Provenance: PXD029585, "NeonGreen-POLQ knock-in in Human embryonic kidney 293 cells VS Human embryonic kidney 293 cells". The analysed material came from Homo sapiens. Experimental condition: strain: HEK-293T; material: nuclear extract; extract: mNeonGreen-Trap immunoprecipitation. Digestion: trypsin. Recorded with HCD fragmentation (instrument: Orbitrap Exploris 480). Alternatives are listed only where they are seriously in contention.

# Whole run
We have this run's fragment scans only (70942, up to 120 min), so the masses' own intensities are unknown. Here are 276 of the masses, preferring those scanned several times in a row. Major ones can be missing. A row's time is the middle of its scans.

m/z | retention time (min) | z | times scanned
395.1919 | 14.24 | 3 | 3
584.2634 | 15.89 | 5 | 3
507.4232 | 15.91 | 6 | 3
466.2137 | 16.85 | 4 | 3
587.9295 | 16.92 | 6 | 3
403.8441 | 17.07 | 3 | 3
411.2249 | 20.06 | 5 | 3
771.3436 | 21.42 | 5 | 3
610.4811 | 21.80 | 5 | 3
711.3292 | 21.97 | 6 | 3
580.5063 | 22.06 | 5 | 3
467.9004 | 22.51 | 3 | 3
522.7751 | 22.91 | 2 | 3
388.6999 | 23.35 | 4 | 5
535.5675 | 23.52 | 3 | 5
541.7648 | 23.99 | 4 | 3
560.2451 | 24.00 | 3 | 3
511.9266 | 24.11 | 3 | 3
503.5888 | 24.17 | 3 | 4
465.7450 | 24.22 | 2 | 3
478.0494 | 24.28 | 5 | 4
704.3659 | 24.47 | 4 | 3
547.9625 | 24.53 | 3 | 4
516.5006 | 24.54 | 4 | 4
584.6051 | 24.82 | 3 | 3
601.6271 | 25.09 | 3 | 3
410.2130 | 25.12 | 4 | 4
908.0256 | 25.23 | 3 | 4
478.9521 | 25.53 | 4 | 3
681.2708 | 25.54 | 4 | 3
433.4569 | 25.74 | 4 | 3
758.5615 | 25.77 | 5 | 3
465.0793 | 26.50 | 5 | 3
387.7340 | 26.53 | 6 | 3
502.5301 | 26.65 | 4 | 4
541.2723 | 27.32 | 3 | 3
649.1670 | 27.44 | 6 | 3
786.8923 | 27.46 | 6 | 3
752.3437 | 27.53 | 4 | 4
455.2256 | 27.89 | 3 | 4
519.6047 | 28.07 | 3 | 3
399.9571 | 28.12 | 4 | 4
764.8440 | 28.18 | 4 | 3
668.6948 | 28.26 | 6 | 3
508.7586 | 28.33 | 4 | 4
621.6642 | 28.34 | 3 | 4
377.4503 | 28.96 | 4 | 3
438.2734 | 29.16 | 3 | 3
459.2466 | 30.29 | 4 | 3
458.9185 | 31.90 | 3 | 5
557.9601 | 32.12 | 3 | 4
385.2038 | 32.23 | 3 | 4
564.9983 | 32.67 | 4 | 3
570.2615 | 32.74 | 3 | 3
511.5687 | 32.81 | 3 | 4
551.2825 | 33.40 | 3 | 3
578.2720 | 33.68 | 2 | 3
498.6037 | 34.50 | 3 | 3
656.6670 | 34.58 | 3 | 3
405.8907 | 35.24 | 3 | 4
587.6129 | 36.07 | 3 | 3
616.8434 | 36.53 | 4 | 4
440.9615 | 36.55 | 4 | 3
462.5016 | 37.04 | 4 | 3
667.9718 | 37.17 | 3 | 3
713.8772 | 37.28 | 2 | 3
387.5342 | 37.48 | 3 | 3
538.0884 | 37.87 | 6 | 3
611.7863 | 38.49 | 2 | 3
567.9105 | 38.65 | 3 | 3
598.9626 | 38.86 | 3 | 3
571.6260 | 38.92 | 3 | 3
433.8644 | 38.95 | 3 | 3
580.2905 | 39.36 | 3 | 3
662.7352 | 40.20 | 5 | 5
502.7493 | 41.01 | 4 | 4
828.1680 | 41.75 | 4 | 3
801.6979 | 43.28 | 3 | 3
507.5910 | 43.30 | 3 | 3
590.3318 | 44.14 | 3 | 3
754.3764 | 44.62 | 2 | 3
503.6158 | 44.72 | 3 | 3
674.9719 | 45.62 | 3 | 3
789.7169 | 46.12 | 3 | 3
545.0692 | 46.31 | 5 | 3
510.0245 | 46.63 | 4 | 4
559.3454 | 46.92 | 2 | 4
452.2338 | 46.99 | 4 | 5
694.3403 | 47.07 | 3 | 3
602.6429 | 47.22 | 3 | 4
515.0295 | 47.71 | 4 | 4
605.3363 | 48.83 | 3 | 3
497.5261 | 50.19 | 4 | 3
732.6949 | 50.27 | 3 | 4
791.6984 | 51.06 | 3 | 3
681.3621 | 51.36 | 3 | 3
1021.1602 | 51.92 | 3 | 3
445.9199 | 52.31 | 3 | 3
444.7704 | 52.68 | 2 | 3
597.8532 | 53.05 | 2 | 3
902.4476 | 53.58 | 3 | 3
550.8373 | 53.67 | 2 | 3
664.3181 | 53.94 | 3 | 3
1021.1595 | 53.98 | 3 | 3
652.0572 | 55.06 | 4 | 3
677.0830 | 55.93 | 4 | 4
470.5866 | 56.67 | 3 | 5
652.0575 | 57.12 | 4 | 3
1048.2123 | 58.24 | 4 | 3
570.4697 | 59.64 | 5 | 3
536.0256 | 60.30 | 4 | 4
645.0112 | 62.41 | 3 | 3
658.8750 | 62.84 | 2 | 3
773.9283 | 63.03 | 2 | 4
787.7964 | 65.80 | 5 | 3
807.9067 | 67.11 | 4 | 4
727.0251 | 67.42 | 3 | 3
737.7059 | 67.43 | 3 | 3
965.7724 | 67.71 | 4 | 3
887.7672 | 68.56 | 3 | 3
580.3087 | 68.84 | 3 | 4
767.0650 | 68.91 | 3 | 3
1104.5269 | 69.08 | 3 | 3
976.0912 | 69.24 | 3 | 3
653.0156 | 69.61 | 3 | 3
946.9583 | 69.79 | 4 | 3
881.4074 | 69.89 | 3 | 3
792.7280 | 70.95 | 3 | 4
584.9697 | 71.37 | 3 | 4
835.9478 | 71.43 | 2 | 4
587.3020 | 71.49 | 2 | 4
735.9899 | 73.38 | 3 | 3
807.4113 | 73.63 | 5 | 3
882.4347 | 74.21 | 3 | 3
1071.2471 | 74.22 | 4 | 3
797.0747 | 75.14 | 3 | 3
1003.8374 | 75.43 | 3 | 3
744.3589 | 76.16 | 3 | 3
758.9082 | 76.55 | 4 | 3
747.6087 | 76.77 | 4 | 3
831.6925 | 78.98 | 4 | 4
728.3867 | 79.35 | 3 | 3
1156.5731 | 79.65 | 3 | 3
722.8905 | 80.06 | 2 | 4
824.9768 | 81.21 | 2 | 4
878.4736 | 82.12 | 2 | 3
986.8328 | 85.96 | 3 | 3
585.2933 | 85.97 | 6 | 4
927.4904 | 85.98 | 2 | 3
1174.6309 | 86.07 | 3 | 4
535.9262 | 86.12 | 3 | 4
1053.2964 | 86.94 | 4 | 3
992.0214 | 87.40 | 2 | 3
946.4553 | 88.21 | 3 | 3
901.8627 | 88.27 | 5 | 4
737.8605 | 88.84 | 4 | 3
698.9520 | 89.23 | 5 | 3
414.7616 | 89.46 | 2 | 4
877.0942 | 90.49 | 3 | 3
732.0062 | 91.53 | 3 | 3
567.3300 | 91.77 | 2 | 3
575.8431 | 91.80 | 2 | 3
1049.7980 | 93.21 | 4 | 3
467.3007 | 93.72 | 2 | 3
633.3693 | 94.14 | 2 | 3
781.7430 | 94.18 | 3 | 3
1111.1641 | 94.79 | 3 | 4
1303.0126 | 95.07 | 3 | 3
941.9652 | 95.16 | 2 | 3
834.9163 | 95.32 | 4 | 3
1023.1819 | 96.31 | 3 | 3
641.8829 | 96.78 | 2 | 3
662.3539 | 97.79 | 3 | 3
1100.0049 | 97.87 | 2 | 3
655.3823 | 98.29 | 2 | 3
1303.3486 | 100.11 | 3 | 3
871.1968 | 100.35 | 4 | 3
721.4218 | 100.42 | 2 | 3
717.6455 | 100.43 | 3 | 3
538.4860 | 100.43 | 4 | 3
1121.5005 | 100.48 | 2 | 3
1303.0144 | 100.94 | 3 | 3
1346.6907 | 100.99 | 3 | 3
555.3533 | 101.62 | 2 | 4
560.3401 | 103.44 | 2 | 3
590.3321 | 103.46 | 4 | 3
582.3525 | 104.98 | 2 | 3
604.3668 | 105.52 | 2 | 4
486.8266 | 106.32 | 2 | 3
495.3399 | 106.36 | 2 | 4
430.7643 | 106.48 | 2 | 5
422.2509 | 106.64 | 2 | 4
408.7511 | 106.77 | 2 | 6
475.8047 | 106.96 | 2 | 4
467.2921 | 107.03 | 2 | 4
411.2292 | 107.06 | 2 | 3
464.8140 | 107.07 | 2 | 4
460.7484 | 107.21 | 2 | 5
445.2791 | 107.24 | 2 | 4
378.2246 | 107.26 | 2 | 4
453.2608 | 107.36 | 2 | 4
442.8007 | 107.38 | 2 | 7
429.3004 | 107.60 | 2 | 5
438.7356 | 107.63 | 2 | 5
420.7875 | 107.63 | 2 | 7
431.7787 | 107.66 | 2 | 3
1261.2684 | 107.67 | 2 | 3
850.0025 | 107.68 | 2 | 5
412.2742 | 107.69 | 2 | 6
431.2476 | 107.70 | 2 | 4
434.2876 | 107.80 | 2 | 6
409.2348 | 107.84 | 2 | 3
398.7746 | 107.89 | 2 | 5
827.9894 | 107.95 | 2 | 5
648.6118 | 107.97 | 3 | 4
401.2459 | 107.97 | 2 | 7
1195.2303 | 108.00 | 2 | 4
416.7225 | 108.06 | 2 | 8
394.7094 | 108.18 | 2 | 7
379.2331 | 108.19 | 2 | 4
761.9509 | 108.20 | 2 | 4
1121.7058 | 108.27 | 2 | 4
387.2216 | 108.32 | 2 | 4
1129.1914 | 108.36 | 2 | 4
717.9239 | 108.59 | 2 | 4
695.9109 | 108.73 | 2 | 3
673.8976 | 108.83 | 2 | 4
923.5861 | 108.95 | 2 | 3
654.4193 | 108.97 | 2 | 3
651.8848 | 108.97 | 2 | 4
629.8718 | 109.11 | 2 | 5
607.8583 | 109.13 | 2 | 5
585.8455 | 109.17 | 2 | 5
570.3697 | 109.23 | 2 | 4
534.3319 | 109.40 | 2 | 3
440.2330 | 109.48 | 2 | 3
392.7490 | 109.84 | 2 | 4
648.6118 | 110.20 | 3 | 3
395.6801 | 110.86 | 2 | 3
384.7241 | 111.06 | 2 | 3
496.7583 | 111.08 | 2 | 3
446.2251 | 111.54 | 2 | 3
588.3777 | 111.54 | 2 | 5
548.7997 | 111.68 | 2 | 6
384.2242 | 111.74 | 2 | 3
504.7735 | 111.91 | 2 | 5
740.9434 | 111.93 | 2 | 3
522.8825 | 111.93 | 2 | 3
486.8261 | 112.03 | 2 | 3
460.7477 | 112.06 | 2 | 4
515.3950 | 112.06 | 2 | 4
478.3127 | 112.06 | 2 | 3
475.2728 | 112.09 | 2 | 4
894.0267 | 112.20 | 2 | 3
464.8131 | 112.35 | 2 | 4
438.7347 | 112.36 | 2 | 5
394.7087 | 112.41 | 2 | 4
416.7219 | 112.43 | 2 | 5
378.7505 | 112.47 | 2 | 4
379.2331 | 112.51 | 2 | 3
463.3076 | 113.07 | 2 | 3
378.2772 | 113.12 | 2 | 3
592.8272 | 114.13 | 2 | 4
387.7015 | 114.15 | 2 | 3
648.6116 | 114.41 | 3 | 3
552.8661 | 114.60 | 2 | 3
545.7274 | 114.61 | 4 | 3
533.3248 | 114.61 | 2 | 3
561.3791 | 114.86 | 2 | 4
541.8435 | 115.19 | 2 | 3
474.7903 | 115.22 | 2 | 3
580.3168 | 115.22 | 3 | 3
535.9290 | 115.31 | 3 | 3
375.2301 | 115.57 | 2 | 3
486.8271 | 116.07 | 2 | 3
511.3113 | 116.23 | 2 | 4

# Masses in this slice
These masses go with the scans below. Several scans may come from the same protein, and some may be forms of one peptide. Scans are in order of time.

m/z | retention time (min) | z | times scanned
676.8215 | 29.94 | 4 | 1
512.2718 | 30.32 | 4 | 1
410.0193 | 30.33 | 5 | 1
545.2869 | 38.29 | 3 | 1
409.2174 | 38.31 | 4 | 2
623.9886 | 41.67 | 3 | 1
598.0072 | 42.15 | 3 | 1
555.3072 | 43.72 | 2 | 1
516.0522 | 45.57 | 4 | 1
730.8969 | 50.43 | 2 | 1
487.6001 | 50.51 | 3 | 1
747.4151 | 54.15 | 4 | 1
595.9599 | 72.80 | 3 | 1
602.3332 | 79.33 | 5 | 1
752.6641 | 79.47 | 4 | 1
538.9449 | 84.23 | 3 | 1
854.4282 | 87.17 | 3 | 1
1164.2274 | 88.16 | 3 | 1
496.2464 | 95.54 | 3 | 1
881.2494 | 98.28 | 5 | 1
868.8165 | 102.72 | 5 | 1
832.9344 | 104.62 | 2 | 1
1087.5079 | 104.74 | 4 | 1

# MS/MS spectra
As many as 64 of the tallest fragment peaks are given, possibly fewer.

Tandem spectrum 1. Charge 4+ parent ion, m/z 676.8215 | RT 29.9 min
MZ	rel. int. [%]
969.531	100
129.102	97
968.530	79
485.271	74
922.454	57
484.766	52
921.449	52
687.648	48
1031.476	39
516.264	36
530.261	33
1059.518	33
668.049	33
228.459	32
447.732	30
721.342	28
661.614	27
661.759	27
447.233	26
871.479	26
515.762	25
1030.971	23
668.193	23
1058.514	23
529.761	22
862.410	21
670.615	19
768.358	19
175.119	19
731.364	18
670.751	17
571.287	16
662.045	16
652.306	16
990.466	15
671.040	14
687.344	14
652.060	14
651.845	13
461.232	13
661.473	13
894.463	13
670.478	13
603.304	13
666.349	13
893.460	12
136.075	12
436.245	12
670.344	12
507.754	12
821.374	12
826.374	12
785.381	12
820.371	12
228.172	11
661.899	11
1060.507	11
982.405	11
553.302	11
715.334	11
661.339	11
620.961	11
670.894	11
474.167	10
Candidate peptides:
1. VKEWTPCGPHQGQDEGRGPAPGSGTR | moderate
Identified fragments: y1+ at 175.119, y12++ at 571.287, y15++ at 721.342, y16++ at 785.381, y19+++ at 620.961, y21++ at 1030.971, y21+++ at 687.648, y24+++ at 826.374, y25++++ at 652.060, b2+ at 228.172, b12-NH3++ at 652.306, y21++ M+1 at 1031.476

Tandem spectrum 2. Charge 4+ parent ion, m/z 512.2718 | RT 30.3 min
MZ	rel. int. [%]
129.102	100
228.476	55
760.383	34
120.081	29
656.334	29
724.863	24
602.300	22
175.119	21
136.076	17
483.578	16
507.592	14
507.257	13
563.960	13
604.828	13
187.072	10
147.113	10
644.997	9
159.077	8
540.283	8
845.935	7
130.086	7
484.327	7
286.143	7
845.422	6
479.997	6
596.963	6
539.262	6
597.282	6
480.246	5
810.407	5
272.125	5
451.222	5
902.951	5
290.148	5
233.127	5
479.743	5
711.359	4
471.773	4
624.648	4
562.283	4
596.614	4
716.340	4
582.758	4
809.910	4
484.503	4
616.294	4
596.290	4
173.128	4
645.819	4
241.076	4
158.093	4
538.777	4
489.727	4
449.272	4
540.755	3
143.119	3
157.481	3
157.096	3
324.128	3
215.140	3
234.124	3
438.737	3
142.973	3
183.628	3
Candidate peptides:
1. LKDAVAHCHEAERNIALR | very strong
Identified fragments: y1+ at 175.119, y8++ at 471.773, y10++ at 604.828, y11++ at 656.334, y12++ at 724.863, y12+++ at 483.578, y13++ at 760.383, y13+++ at 507.257, y14++ at 809.910, y14+++ at 540.283, y15++ at 845.422, y15+++ at 563.960, y16++ at 902.951, y16+++ at 602.300, y17+++ at 644.997, b17+++ at 624.648, y1-NH3+ at 158.093, y12-NH3++ at 716.340, y13+++ M+1 at 507.592, y14++ M+1 at 810.407

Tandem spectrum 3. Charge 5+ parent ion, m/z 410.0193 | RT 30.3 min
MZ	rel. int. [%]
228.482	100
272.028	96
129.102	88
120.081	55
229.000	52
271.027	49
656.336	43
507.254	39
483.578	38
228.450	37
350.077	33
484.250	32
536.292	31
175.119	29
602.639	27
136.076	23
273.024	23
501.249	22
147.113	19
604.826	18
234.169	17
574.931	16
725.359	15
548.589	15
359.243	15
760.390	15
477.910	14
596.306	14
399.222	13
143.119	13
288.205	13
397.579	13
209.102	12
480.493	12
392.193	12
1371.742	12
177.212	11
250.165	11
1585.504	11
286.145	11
Same neutral mass as scan 2, in a different charge state and at about the same time. Shared peaks include that scan's y1+, y10++, y11++, y12+++, y13++ and y13+++.
Candidate peptides:
1. LKDAVAHCHEAERNIALR | strong
Identified fragments: y1+ at 175.119, y2+ at 288.205, y3+ at 359.243, y9++ at 536.292, y10++ at 604.826, y11++ at 656.336, y12+++ at 483.578, y13++ at 760.390, y13+++ at 507.254, y10-NH3++ at 596.306

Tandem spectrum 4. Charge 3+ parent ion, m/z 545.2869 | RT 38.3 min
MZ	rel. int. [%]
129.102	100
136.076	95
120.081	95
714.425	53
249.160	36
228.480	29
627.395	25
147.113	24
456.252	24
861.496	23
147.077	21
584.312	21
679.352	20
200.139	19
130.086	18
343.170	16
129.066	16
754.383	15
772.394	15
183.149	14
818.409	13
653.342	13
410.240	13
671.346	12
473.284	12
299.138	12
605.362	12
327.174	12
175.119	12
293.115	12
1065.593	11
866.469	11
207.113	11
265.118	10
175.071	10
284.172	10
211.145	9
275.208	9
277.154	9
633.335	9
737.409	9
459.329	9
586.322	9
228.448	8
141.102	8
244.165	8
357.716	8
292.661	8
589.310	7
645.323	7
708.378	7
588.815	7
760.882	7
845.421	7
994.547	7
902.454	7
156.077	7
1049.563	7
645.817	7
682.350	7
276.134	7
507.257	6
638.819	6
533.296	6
Candidate peptides:
1. LYYEAKEYDLAKK | very strong
Identified fragments: y1+ at 147.113, y2+ at 275.208, y4+ at 459.329, y6+ at 737.409, y7+ at 866.469, y8+ at 994.547, y9+ at 1065.593, y9++ at 533.296, y11++ at 679.352, y12++ at 760.882, b2+ at 277.154, y1-H2O+ at 129.102, y1-NH3+ at 130.086, y10-H2O++ at 588.815, y10-NH3++ at 589.310, a2+ at 249.160, imm(Y) at 136.076
Likely also present: RADLQSTFSGGRIPK/3 at m/z 544.96, with y2+ at 244.165, b3+ at 343.170, b4+ at 456.252, b5+ at 584.312, y6+ at 627.395, b6+ at 671.346, y7+ at 714.425, b7+ at 772.394, y8+ at 861.496

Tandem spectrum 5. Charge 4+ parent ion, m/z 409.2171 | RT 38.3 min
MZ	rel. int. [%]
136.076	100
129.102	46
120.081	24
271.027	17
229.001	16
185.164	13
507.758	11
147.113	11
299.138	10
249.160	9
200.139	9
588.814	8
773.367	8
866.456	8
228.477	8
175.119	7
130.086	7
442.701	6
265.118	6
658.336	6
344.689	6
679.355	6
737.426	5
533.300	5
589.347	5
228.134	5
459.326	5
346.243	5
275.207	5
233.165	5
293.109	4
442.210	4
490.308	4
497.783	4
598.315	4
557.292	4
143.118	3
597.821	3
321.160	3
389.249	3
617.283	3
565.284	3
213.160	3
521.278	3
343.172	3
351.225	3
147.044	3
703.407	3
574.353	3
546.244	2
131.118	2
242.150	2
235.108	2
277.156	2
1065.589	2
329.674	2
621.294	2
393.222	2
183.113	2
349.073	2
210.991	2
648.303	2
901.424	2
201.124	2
The same neutral mass as scan 4, at another charge and at about the same time. The peaks in common include that scan's y1+, y2+, y4+, y6+, y7+, y9+, y9++ and y11++.
Candidate peptides:
1. LYYEAKEYDLAKK | very strong
Identified fragments: y1+ at 147.113, y2+ at 275.207, y3+ at 346.243, y4+ at 459.326, y5+ at 574.353, y6+ at 737.426, y7+ at 866.456, y8++ at 497.783, y9+ at 1065.589, y9++ at 533.300, y10++ at 597.821, y11++ at 679.355, b2+ at 277.156, y1-H2O+ at 129.102, y1-NH3+ at 130.086, y10-H2O++ at 588.814, a2+ at 249.160, imm(Y) at 136.076
Likely also present: LVLQDHQAFR/3 at m/z 409.56, with y1+ at 175.119, b2+ at 213.160, y3+ at 393.222, y5+ at 658.336, y6+ at 773.367, y7+ at 901.424

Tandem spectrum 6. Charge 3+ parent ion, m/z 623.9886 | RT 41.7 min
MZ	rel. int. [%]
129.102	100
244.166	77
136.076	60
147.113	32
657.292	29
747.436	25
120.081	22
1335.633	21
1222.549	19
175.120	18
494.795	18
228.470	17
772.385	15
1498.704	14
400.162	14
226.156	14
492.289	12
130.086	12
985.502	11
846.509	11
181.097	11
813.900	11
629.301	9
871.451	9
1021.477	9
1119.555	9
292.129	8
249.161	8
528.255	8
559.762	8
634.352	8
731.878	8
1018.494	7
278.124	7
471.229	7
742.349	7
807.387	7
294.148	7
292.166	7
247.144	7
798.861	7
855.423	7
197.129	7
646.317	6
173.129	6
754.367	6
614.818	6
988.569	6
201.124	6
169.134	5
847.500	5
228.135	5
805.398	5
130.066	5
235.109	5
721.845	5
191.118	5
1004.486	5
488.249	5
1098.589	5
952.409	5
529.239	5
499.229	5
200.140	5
Candidate peptides:
1. KYICTYINVQERDPK | very strong
Identified fragments: y1+ at 147.113, y2+ at 244.166, y6+ at 772.385, y7+ at 871.451, y8+ at 985.502, y9+ at 1098.589, b2+ at 292.166, b13++ at 813.900, y1-H2O+ at 129.102, y1-NH3+ at 130.086, y2-H2O+ at 226.156, b6-H2O+ at 754.367, b13-NH3++ at 805.398, QERD internal at 529.239, imm(Y) at 136.076

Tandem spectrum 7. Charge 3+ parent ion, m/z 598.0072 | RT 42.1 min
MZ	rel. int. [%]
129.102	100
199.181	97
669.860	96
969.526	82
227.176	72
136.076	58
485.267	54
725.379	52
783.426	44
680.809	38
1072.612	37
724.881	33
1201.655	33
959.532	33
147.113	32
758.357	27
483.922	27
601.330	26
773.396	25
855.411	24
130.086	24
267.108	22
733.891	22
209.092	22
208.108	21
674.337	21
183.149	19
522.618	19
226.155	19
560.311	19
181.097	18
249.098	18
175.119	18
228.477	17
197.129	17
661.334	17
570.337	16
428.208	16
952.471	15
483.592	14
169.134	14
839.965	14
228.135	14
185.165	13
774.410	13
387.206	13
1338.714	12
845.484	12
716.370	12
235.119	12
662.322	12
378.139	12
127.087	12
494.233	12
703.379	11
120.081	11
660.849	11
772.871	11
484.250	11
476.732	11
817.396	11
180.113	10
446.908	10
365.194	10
Candidate peptides:
1. LLVQHEINTLRAQEK | very strong
Identified fragments: y1+ at 147.113, y7+ at 845.484, y8+ at 959.532, y9+ at 1072.612, y10+ at 1201.655, y10++ at 601.330, y11+ at 1338.714, y11++ at 669.860, y12++ at 733.891, y13++ at 783.426, y13+++ at 522.618, y14++ at 839.965, y14+++ at 560.311, b2+ at 227.176, y1-H2O+ at 129.102, y1-NH3+ at 130.086, y11-H2O++ at 660.849, y12-H2O++ at 724.881, y12-NH3++ at 725.379, b6-NH3+ at 703.379, a2+ at 199.181, VQ internal at 228.135, HE-H2O internal at 249.098, HE internal at 267.108, VQH internal at 365.194, VQHE internal at 494.233

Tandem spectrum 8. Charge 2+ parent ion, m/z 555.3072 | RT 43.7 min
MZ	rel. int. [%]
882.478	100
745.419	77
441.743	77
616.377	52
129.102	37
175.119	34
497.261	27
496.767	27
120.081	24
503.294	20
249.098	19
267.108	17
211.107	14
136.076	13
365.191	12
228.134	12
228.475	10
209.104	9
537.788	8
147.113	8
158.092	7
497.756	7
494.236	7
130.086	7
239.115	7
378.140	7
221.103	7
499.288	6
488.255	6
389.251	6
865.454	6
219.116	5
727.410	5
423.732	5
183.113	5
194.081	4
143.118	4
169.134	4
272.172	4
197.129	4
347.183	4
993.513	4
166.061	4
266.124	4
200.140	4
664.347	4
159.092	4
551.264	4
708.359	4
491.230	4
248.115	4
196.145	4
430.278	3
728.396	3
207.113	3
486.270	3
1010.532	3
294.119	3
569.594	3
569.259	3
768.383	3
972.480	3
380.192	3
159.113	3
Candidate peptides:
1. VQHEINTLR | very strong
Identified fragments: y1+ at 175.119, y3+ at 389.251, y4+ at 503.294, y5+ at 616.377, y6+ at 745.419, y7+ at 882.478, y7++ at 441.743, y8+ at 1010.532, b2+ at 228.134, b3+ at 365.191, b4+ at 494.236, y1-NH3+ at 158.092, y4-NH3+ at 486.270, y6-H2O+ at 727.410, y6-NH3+ at 728.396, y7-NH3+ at 865.454, y8-NH3+ at 993.513, y8-H2O++ at 496.767, y8-NH3++ at 497.261, b2-NH3+ at 211.107, b3-H2O+ at 347.183, a2+ at 200.140, HE-CO internal at 239.115, HE-H2O internal at 249.098, QH internal at 266.124, HE internal at 267.108, HEI internal at 380.192

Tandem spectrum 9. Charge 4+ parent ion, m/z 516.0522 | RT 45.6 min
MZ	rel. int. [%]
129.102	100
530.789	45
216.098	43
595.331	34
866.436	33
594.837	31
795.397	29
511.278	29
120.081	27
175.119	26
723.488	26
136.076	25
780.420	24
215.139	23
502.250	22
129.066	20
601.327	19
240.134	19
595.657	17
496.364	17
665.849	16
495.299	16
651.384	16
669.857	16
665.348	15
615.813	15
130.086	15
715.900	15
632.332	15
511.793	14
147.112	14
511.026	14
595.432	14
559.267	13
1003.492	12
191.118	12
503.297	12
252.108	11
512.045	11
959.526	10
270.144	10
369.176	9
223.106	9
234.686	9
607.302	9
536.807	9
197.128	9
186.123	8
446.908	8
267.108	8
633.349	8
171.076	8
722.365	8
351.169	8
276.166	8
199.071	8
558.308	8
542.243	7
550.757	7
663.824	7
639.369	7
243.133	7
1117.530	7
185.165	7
Compared with scan 7, the neutral mass is about 269.18 Da heavier. Shared peaks include scan 7's y1+, y8+, y10++ and y11++. Moved by the same mass: that scan's b2+ to 496.364 (b4+ here).
Candidate peptides:
1. LRLLVQHEINTLRAQEK | strong
Identified fragments: y1+ at 147.112, y8+ at 959.526, y9++ at 536.807, y10++ at 601.327, y11++ at 669.857, y11+++ at 446.908, b4+ at 496.364, b5+ at 595.432, b6+ at 723.488, b8++ at 495.299, y1-H2O+ at 129.102, y1-NH3+ at 130.086, parent-NH3++++ at 511.793, parent-NH3++++ M+1 at 512.045

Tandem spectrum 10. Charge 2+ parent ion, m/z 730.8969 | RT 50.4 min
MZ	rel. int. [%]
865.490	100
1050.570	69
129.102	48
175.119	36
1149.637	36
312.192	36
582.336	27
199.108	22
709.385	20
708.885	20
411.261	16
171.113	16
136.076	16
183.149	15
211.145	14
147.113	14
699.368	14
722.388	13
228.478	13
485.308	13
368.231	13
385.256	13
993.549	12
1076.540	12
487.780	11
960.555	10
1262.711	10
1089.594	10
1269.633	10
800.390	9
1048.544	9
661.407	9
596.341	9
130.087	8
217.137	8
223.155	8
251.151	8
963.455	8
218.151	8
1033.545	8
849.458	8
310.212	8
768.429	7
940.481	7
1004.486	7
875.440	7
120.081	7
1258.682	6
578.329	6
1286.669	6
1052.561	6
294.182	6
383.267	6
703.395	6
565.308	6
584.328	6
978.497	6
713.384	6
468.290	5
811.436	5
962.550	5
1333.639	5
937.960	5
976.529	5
Candidate peptides:
1. TNREGLEYIPLR | very strong
Identified fragments: y1+ at 175.119, y3+ at 385.256, y5+ at 661.407, y8+ at 960.555, y9+ at 1089.594, b7+ at 800.390, b8+ at 963.455, b9+ at 1076.540, b11+ at 1286.669, y3-NH3+ at 368.231, a9+ at 1048.544, a11+ at 1258.682, parent-NH3++ at 722.388, imm(Y) at 136.076

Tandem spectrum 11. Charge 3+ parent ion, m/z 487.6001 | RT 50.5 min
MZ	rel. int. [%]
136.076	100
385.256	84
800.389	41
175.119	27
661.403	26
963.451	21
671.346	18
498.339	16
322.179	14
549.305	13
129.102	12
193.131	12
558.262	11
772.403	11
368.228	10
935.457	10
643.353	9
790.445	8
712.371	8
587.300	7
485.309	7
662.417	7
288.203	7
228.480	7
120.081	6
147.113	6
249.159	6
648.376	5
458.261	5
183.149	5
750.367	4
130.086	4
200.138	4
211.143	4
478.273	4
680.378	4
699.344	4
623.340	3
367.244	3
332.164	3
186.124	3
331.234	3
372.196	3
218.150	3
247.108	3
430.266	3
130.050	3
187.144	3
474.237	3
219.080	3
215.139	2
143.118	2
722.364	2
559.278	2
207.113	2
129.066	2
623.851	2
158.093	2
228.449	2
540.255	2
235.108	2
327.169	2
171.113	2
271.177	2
The same neutral mass as scan 10, at another charge and at about the same time. Recurring here: scan 10's b7+, b8+, y1+, y3+ and y5+.
Candidate peptides:
1. TNREGLEYIPLR | very strong
Identified fragments: y1+ at 175.119, y2+ at 288.203, y3+ at 385.256, y3++ at 193.131, y4+ at 498.339, y5+ at 661.403, y6+ at 790.445, y11++ at 680.378, b3+ at 372.196, b5+ at 558.262, b6+ at 671.346, b7+ at 800.389, b8+ at 963.451, b10++ at 587.300, y1-NH3+ at 158.093, y2-NH3+ at 271.177, y3-H2O+ at 367.244, y3-NH3+ at 368.228, b5-H2O+ at 540.255, b6-H2O++ at 327.169, a6+ at 643.353, a8+ at 935.457, GL-CO internal at 143.118, GL internal at 171.113, IP-CO internal at 183.149, IP internal at 211.143, imm(Y) at 136.076
Likely also present: KSEIEYYAM[+15.9949]LAK/3 at m/z 487.91, with y1+ at 147.113, y2+ at 218.150, y3+ at 331.234, b4+ at 458.261, y5+ at 549.305, y6+ at 712.371, b6+ at 750.367

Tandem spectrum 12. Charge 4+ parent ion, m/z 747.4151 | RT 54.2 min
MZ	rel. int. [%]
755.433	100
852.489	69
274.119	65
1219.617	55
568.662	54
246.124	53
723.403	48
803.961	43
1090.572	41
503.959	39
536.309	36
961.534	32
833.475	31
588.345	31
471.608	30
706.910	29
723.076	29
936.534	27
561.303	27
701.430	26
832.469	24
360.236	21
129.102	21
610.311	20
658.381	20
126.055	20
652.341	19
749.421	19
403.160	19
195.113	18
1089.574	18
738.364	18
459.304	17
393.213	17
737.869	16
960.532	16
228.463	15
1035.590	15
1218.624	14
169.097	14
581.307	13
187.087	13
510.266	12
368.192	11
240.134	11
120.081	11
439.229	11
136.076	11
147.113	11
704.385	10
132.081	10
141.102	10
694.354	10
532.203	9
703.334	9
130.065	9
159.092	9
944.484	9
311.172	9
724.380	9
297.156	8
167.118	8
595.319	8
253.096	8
Candidate peptides:
1. GAPAAAAAAAPPPTPAPPPPPAPVAAAAPARAPR | strong
Identified fragments: y14++ at 658.381, y15++ at 706.910, y15+++ at 471.608, y16++ at 755.433, y16+++ at 503.959, y17++ at 803.961, y17+++ at 536.309, y18++ at 852.489, y18+++ at 568.662, y20++ at 936.534, y22++ at 1035.590, y23+++ at 723.076, b4+ at 297.156, b5+ at 368.192, b6+ at 439.229, b7+ at 510.266, b8+ at 581.307, b9+ at 652.341, APA internal at 240.134, APAA internal at 311.172, PPPT internal at 393.213, PPPTPA internal at 561.303
Likely also present: SWEEQMIEVGRK/2 at m/z 746.37, with y1+ at 147.113, b2+ at 274.119, y3+ at 360.236, b3+ at 403.160, y4+ at 459.304, b4+ at 532.203, y5+ at 588.345, y6+ at 701.430, y7+ at 832.469, y8+ at 960.532, y9+ at 1089.574

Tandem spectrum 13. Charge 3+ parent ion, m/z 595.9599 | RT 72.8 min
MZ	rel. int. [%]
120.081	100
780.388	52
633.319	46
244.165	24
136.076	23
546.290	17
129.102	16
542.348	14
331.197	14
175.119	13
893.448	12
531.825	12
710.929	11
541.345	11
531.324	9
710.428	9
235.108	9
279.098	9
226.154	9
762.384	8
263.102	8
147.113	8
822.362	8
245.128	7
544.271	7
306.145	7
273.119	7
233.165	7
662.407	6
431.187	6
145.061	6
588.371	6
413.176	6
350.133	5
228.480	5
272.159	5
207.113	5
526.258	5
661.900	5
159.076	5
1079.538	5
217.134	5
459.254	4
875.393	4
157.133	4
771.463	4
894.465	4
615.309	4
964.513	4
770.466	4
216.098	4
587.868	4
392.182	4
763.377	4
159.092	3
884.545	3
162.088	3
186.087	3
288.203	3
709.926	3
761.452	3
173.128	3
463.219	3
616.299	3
Candidate peptides:
1. SGQSALYDALFSSQSPK | very strong
Identified fragments: y1+ at 147.113, y2+ at 244.165, y3+ at 331.197, y4+ at 459.254, y5+ at 546.290, y6+ at 633.319, y7+ at 780.388, y9+ at 964.513, y10+ at 1079.538, b2+ at 145.061, b3+ at 273.119, b5+ at 431.187, b6+ at 544.271, b8+ at 822.362, y1-H2O+ at 129.102, y2-H2O+ at 226.154, y6-H2O+ at 615.309, y6-NH3+ at 616.299, y7-H2O+ at 762.384, b5-H2O+ at 413.176, b6-H2O+ at 526.258, b9-H2O+ at 875.393, a3+ at 245.128, SA internal at 159.076, GQ internal at 186.087, FS-CO internal at 207.113, QS internal at 216.098, FS internal at 235.108, SAL internal at 272.159, YD internal at 279.098, YDA internal at 350.133, LYD internal at 392.182, ALYD internal at 463.219, imm(F) at 120.081, imm(Y) at 136.076

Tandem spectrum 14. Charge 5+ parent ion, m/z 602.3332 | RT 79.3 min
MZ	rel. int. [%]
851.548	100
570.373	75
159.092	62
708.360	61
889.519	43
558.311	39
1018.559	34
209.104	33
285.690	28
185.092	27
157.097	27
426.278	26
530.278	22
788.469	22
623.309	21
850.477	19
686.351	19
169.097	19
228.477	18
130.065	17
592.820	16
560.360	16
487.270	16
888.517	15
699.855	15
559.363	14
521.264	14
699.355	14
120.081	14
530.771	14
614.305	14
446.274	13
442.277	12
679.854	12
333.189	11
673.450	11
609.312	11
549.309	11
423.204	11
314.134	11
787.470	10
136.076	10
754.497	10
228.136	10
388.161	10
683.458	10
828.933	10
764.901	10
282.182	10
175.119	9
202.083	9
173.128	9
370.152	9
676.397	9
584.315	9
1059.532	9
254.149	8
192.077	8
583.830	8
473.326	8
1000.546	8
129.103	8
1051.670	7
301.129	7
Candidate peptides:
1. AHNGSLQHLTWLGLQWNSLPALPGIRK | very strong
Identified fragments: y4+ at 473.326, y5+ at 570.373, y5++ at 285.690, y6+ at 683.458, y7+ at 754.497, y8+ at 851.548, y8++ at 426.278, y10+ at 1051.670, y12++ at 676.397, b2+ at 209.104, b8++ at 423.204, b10+ at 1059.532, b10++ at 530.278, b11++ at 623.309, b12++ at 679.854, b13++ at 708.360, b14++ at 764.901, b15++ at 828.933, y1-H2O+ at 129.103, y14-NH3++ at 788.469, b10-H2O++ at 521.264, b11-H2O++ at 614.305, b13-H2O++ at 699.355, b13-NH3++ at 699.855, PA internal at 169.097, NS internal at 202.083, LPA internal at 282.182, WN internal at 301.129, WNS-H2O internal at 370.152, WNS internal at 388.161, imm(W) at 159.092

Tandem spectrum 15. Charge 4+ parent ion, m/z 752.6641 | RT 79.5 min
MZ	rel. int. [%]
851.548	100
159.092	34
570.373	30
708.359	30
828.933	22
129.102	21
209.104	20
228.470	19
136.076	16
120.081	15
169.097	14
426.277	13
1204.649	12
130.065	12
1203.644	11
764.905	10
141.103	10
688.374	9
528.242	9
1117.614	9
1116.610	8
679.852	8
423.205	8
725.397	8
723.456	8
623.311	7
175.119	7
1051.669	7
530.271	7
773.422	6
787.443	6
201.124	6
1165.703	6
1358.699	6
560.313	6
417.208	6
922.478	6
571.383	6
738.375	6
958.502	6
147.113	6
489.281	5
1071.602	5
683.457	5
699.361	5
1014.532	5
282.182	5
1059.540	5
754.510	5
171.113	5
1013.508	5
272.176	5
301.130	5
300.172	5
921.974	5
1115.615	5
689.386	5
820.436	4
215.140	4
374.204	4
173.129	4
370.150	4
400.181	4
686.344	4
The same neutral mass as scan 14, at another charge and at about the same time. The peaks in common include that scan's b13++, b14++, b15++, y5+, y6+, y8+, y8++ and y10+.
Candidate peptides:
1. AHNGSLQHLTWLGLQWNSLPALPGIRK | very strong
Identified fragments: y1+ at 147.113, y5+ at 570.373, y6+ at 683.457, y8+ at 851.548, y8++ at 426.277, y10+ at 1051.669, y11+ at 1165.703, b2+ at 209.104, b8++ at 423.205, b10+ at 1059.540, b10++ at 530.271, b11++ at 623.311, b12+ at 1358.699, b12++ at 679.852, b13++ at 708.359, b14++ at 764.905, b15++ at 828.933, b16++ at 921.974, y1-H2O+ at 129.102, b13-H2O++ at 699.361, b18-H2O++ at 1013.508, PA-CO internal at 141.103, PA internal at 169.097, LG internal at 171.113, SL-CO internal at 173.129, SL internal at 201.124, LT internal at 215.140, WL-CO internal at 272.176, LPA internal at 282.182, WL internal at 300.172, WN internal at 301.130, imm(W) at 159.092, b16++ M+1 at 922.478

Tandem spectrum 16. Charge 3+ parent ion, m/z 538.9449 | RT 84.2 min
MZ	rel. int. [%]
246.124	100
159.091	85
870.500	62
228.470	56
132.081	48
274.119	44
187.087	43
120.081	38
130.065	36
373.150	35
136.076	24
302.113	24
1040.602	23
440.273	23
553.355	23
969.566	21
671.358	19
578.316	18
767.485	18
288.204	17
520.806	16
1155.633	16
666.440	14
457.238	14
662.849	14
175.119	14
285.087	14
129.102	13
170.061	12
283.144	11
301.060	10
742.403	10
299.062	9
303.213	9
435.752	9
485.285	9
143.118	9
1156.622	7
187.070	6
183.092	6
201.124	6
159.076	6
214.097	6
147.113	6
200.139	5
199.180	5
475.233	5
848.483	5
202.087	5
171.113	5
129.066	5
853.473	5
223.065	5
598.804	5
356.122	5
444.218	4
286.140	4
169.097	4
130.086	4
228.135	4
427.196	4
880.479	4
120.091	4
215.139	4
Candidate peptides:
1. SWWDAVCTLIHRK | very strong
Identified fragments: y1+ at 147.113, y2+ at 303.213, y3+ at 440.273, y4+ at 553.355, y5+ at 666.440, y6+ at 767.485, y7+ at 870.500, y7++ at 435.752, y8+ at 969.566, y8++ at 485.285, y9+ at 1040.602, y9++ at 520.806, y10+ at 1155.633, y10++ at 578.316, y11++ at 671.358, b2+ at 274.119, y1-H2O+ at 129.102, y1-NH3+ at 130.086, y7-NH3+ at 853.473, y11-NH3++ at 662.849, a2+ at 246.124, AV-CO internal at 143.118, DA-CO internal at 159.076, AV internal at 171.113, DA internal at 187.070, TL internal at 215.139, DAV internal at 286.140, WD internal at 302.113, WDA internal at 373.150, imm(W) at 159.091

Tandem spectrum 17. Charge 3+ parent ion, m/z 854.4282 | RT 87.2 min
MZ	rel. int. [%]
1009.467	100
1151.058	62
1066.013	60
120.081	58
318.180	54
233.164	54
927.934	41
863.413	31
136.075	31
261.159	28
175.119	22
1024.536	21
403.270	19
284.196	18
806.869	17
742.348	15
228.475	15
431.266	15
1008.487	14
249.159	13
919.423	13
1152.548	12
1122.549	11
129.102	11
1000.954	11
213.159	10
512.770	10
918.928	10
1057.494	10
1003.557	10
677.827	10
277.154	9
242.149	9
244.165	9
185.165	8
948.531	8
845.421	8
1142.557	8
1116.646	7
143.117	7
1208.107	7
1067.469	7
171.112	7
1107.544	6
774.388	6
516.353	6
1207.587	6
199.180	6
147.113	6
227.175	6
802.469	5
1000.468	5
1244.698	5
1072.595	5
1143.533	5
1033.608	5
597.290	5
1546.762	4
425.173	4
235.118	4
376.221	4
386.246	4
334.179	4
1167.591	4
Candidate peptides:
1. FLGLLYELEENTDKAVECYRR | very strong
Identified fragments: y1+ at 175.119, y4+ at 597.290, y8+ at 1024.536, y8++ at 512.770, y11++ at 677.827, y12++ at 742.348, y13++ at 806.869, y14++ at 863.413, y15++ at 927.934, y16++ at 1009.467, y17++ at 1066.013, y18++ at 1122.549, y19++ at 1151.058, b2+ at 261.159, b3+ at 318.180, b4+ at 431.266, y15-H2O++ at 918.928, y15-NH3++ at 919.423, y16-H2O++ at 1000.468, y16-NH3++ at 1000.954, y17-NH3++ at 1057.494, y19-NH3++ at 1142.557, a2+ at 233.164, a4+ at 403.270, LG-CO internal at 143.117, LG internal at 171.112, LL-CO internal at 199.180, LL internal at 227.175, LY-CO internal at 249.159, LY internal at 277.154, LGL internal at 284.196, imm(F) at 120.081, imm(Y) at 136.075

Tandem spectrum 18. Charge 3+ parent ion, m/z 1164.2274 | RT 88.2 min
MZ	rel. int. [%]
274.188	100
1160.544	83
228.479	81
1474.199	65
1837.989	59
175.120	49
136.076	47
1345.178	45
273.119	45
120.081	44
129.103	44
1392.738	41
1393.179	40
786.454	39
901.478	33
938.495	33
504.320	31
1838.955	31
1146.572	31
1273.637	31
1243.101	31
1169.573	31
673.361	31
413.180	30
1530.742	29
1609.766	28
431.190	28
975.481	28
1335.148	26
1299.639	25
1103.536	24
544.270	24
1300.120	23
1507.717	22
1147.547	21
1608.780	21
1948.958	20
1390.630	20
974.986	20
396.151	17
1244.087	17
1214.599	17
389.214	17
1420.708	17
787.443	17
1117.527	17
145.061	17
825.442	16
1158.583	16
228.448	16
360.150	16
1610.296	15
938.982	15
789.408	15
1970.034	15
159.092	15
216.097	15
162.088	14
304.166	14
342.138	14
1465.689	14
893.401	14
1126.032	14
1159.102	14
Compared with scan 13, this peptide measures about 1704.80 Da heavier. Recurring here: scan 13's b2+, b3+, b5+ and b6+. Shifted by that mass: that scan's y2+ to 1948.958 (y18+ here).
Candidate peptides:
1. SGQSALYDALFSSQSPKDTSFLGSDDIGNIDVR | very strong
Identified fragments: y1+ at 175.120, y2+ at 274.188, y3+ at 389.214, y6+ at 673.361, y7+ at 786.454, y8+ at 901.478, y10+ at 1103.536, y11+ at 1160.544, y12+ at 1273.637, y13+ at 1420.708, y14+ at 1507.717, y15+ at 1608.780, y18+ at 1948.958, y18++ at 974.986, y21++ at 1126.032, y22++ at 1169.573, y23++ at 1243.101, y24++ at 1299.639, y25++ at 1335.148, y27++ at 1474.199, y28++ at 1530.742, y30++ at 1609.766, b2+ at 145.061, b3+ at 273.119, b4+ at 360.150, b5+ at 431.190, b6+ at 544.270, b9+ at 893.401, y21-NH3++ at 1117.527, y27-NH3++ at 1465.689, b4-H2O+ at 342.138, b5-H2O+ at 413.180, QS internal at 216.097, imm(F) at 120.081, imm(Y) at 136.076, y18++ M+1 at 975.481

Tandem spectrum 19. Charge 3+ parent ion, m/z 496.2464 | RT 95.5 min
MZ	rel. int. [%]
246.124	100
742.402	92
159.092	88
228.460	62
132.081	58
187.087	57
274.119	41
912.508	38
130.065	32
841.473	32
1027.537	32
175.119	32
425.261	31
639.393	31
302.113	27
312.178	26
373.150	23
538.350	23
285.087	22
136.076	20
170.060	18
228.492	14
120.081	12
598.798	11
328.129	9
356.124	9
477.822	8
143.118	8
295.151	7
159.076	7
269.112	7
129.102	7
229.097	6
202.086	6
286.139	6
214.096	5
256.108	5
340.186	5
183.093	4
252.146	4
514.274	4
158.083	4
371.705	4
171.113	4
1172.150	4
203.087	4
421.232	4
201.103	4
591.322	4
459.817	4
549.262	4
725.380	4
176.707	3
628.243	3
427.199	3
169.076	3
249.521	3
Against scan 16, this peptide measures about 128.10 Da lighter. Shared peaks include scan 16's b2+. Moved by the same mass: that scan's y2+ to 175.119 (y1+ here), y3+ to 312.178 (y2+ here), y4+ to 425.261 (y3+ here), y5+ to 538.350 (y4+ here), y6+ to 639.393 (y5+ here).
Candidate peptides:
1. SWWDAVCTLIHR | very strong
Identified fragments: y1+ at 175.119, y2+ at 312.178, y3+ at 425.261, y4+ at 538.350, y5+ at 639.393, y6+ at 742.402, y6++ at 371.705, y7+ at 841.473, y8+ at 912.508, y9+ at 1027.537, y9++ at 514.274, b2+ at 274.119, y2-NH3+ at 295.151, y6-NH3+ at 725.380, y10-NH3++ at 598.798, b2-H2O+ at 256.108, a2+ at 246.124, AV-CO internal at 143.118, AV internal at 171.113, VC internal at 203.087, DAV internal at 286.139, WD internal at 302.113, WDA internal at 373.150, imm(W) at 159.092

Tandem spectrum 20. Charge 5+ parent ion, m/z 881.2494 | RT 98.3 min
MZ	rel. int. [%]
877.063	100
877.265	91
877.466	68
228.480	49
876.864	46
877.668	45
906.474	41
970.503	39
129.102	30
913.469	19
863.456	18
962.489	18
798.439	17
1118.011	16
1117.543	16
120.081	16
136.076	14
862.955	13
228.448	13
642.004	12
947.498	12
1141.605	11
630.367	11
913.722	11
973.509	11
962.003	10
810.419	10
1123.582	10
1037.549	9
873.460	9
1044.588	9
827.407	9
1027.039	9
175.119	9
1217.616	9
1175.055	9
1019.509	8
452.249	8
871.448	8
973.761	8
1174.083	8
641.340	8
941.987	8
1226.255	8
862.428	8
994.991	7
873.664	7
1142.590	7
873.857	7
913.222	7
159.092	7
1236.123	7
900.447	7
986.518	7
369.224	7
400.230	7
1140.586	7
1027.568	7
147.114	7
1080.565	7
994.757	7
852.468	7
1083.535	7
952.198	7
Candidate peptides:
1. LKEQLLDCEGEDGWNKLFDLIQSELYVRPDDVHVNIR as its M+3 isotope | strong
Identified fragments: y1+ at 175.119, y6++ at 369.224, y7+ at 852.468, y13++ at 798.439, y14++ at 862.955, y15++ at 906.474, y16++ at 970.503, y17++ at 1027.039, b20++ at 1174.083, y16-NH3++ at 962.003, imm(F) at 120.081, imm(Y) at 136.076, imm(W) at 159.092, y14++ M+1 at 863.456

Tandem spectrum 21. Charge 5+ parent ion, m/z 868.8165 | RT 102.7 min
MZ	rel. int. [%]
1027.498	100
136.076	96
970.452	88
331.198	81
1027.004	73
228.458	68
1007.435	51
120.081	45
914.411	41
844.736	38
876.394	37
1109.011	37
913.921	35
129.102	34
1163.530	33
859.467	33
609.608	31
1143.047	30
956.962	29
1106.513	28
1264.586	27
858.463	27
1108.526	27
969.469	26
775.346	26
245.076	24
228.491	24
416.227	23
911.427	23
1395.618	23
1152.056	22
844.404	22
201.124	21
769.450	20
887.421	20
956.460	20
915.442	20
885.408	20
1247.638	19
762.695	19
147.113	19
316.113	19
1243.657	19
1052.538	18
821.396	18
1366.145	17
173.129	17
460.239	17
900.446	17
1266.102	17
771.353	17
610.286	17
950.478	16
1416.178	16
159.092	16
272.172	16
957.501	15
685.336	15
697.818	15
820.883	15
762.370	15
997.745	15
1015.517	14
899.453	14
Candidate peptides:
1. FTHESQRQENHFVEGLLYSLDEAVIMTGVMTDEAEPSK as its M+2 isotope | very strong
Identified fragments: y1+ at 147.113, y3+ at 331.198, y4+ at 460.239, y7+ at 775.346, y8+ at 876.394, y9+ at 1007.435, y10+ at 1106.513, y11+ at 1163.530, y12+ at 1264.586, y13+ at 1395.618, b11++ at 697.818, b12++ at 771.353, b13++ at 820.883, b14++ at 885.408, b15++ at 913.921, b15+++ at 609.608, b16++ at 970.452, b17++ at 1027.004, b18++ at 1108.526, b19++ at 1152.056, b21++ at 1266.102, b21+++ at 844.404, b22+++ at 887.421, b23++ at 1366.145, y1-H2O+ at 129.102, b19-H2O++ at 1143.047, SL-CO internal at 173.129, SL internal at 201.124, DE internal at 245.076, DEA internal at 316.113, imm(F) at 120.081, imm(Y) at 136.076, b21+++ M+1 at 844.736, b17++ M+1 at 1027.498

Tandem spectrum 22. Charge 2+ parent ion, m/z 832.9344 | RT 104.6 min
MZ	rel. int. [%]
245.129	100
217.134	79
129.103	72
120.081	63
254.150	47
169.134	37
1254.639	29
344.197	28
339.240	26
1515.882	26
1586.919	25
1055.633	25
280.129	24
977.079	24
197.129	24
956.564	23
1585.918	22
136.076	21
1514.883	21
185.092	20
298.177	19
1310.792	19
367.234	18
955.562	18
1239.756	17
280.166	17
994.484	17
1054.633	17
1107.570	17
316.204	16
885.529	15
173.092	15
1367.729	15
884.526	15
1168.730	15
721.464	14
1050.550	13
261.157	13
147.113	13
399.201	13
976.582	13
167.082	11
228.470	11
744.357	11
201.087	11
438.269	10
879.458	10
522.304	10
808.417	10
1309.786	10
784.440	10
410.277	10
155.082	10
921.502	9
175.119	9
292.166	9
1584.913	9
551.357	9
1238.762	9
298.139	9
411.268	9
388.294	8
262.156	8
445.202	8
Candidate peptides:
1. [-17.0265]-QDFLKEIVETFANK | strong
Identified fragments: y1+ at 147.113, y2+ at 261.157, y7+ at 808.417, y8+ at 921.502, y9+ at 1050.550, b6+ at 744.357, y1-H2O+ at 129.103, imm(F) at 120.081
Likely also present: EAPFVPVGIAGFAAIVAYGLYKLK/3 at m/z 832.15, with b2+ at 201.087, b3+ at 298.139, y3+ at 388.294, y4+ at 551.357, y6+ at 721.464, y7+ at 884.526, y8+ at 955.562, y9+ at 1054.633, y12+ at 1309.786, y15+ at 1584.913

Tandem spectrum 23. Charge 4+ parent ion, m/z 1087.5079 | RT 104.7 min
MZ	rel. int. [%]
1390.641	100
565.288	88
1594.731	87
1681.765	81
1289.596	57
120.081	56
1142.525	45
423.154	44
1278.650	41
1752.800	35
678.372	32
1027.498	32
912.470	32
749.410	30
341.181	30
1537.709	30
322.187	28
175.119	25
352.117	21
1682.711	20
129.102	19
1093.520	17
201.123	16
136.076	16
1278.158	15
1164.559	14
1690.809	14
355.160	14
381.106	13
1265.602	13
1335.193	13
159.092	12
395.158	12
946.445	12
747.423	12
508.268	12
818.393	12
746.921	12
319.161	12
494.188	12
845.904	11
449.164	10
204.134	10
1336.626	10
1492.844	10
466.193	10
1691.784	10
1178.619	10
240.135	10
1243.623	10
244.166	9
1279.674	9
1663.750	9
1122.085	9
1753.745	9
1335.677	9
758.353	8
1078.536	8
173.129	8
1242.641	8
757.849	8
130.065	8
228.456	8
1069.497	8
Candidate peptides:
1. EKPSDPVEWTVMDVVEYFTEAGFPEQATAFQEQEIDGK | strong
Identified fragments: y2+ at 204.134, y3+ at 319.161, y7+ at 818.393, y8+ at 946.445, y9+ at 1093.520, y10+ at 1164.559, y11+ at 1265.602, y12+ at 1336.626, y15+ at 1690.809, y15++ at 845.904, b13++ at 757.849, y1-H2O+ at 129.102, b2-H2O+ at 240.135, imm(F) at 120.081, imm(Y) at 136.076, imm(W) at 159.092, b13++ M+1 at 758.353

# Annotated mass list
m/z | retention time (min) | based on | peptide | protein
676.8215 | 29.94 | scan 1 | VKEWTPCGPHQGQDEGRGPAPGSGTR (uncertain) | SAMD1, if the peptide is right
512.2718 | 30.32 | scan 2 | LKDAVAHCHEAERNIALR | RANBP2 (or a close relative)
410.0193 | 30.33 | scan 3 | LKDAVAHCHEAERNIALR | RANBP2 (or a close relative)
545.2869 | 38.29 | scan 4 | LYYEAKEYDLAKK | RANBP2 (or a close relative)
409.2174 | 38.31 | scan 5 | LYYEAKEYDLAKK | RANBP2 (or a close relative)
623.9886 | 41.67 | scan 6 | KYICTYINVQERDPK | RANBP2 (or a close relative)
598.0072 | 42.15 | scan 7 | LLVQHEINTLRAQEK | RANBP2 (or a close relative)
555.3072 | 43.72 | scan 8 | VQHEINTLR | RANBP2 (or a close relative)
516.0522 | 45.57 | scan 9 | LRLLVQHEINTLRAQEK | RANBP2 (or a close relative)
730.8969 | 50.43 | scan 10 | TNREGLEYIPLR | DHCR24
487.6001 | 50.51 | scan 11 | TNREGLEYIPLR | DHCR24
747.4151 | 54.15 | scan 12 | GAPAAAAAAAPPPTPAPPPPPAPVAAAAPARAPR | SAMD1
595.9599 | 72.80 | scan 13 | SGQSALYDALFSSQSPK | RANBP2 (or a close relative)
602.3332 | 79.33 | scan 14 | AHNGSLQHLTWLGLQWNSLPALPGIRK | RANBP2 (or a close relative)
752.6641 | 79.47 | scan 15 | AHNGSLQHLTWLGLQWNSLPALPGIRK | RANBP2 (or a close relative)
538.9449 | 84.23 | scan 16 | SWWDAVCTLIHRK | RANBP2 (or a close relative)
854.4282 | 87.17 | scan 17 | FLGLLYELEENTDKAVECYRR | RANBP2
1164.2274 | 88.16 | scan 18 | SGQSALYDALFSSQSPKDTSFLGSDDIGNIDVR | RANBP2
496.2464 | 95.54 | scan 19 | SWWDAVCTLIHR | RANBP2 (or a close relative)
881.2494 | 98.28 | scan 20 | LKEQLLDCEGEDGWNKLFDLIQSELYVRPDDVHVNIR as its M+3 isotope | RANBP2 (or a close relative)
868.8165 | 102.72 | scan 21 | FTHESQRQENHFVEGLLYSLDEAVIMTGVMTDEAEPSK as its M+2 isotope | DHCR24
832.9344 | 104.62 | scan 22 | [-17.0265]-QDFLKEIVETFANK | RANBP2
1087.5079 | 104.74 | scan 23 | EKPSDPVEWTVMDVVEYFTEAGFPEQATAFQEQEIDGK | SAMD1

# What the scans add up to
- Scans 2, 3, 4, 5, 6, 7, 8, 9, 13, 14, 15, 16, 17, 18, 19, 20 and 22: 14 peptides of E3 SUMO-protein ligase RanBP2 (RANBP2, P49792). These scans cover residues 35-61, 65-85, 134-170, 181-198, 366-412, 429-455, 530-542 and 551-567 of its 3224 residues. 11 of the peptides could also come from a close relative.
- Scans 10, 11 and 21: 2 peptides of Delta(24)-sterol reductase (DHCR24, Q15392). These scans cover residues 255-292 and 314-325 of its 516 residues.
- Scans 12 and 23: 2 peptides of Sterile alpha motif domain-containing protein 1 (SAMD1, Q6SPF0). These scans cover residues 117-150 and 454-491 of its 538 residues. Scan 1 may belong here too.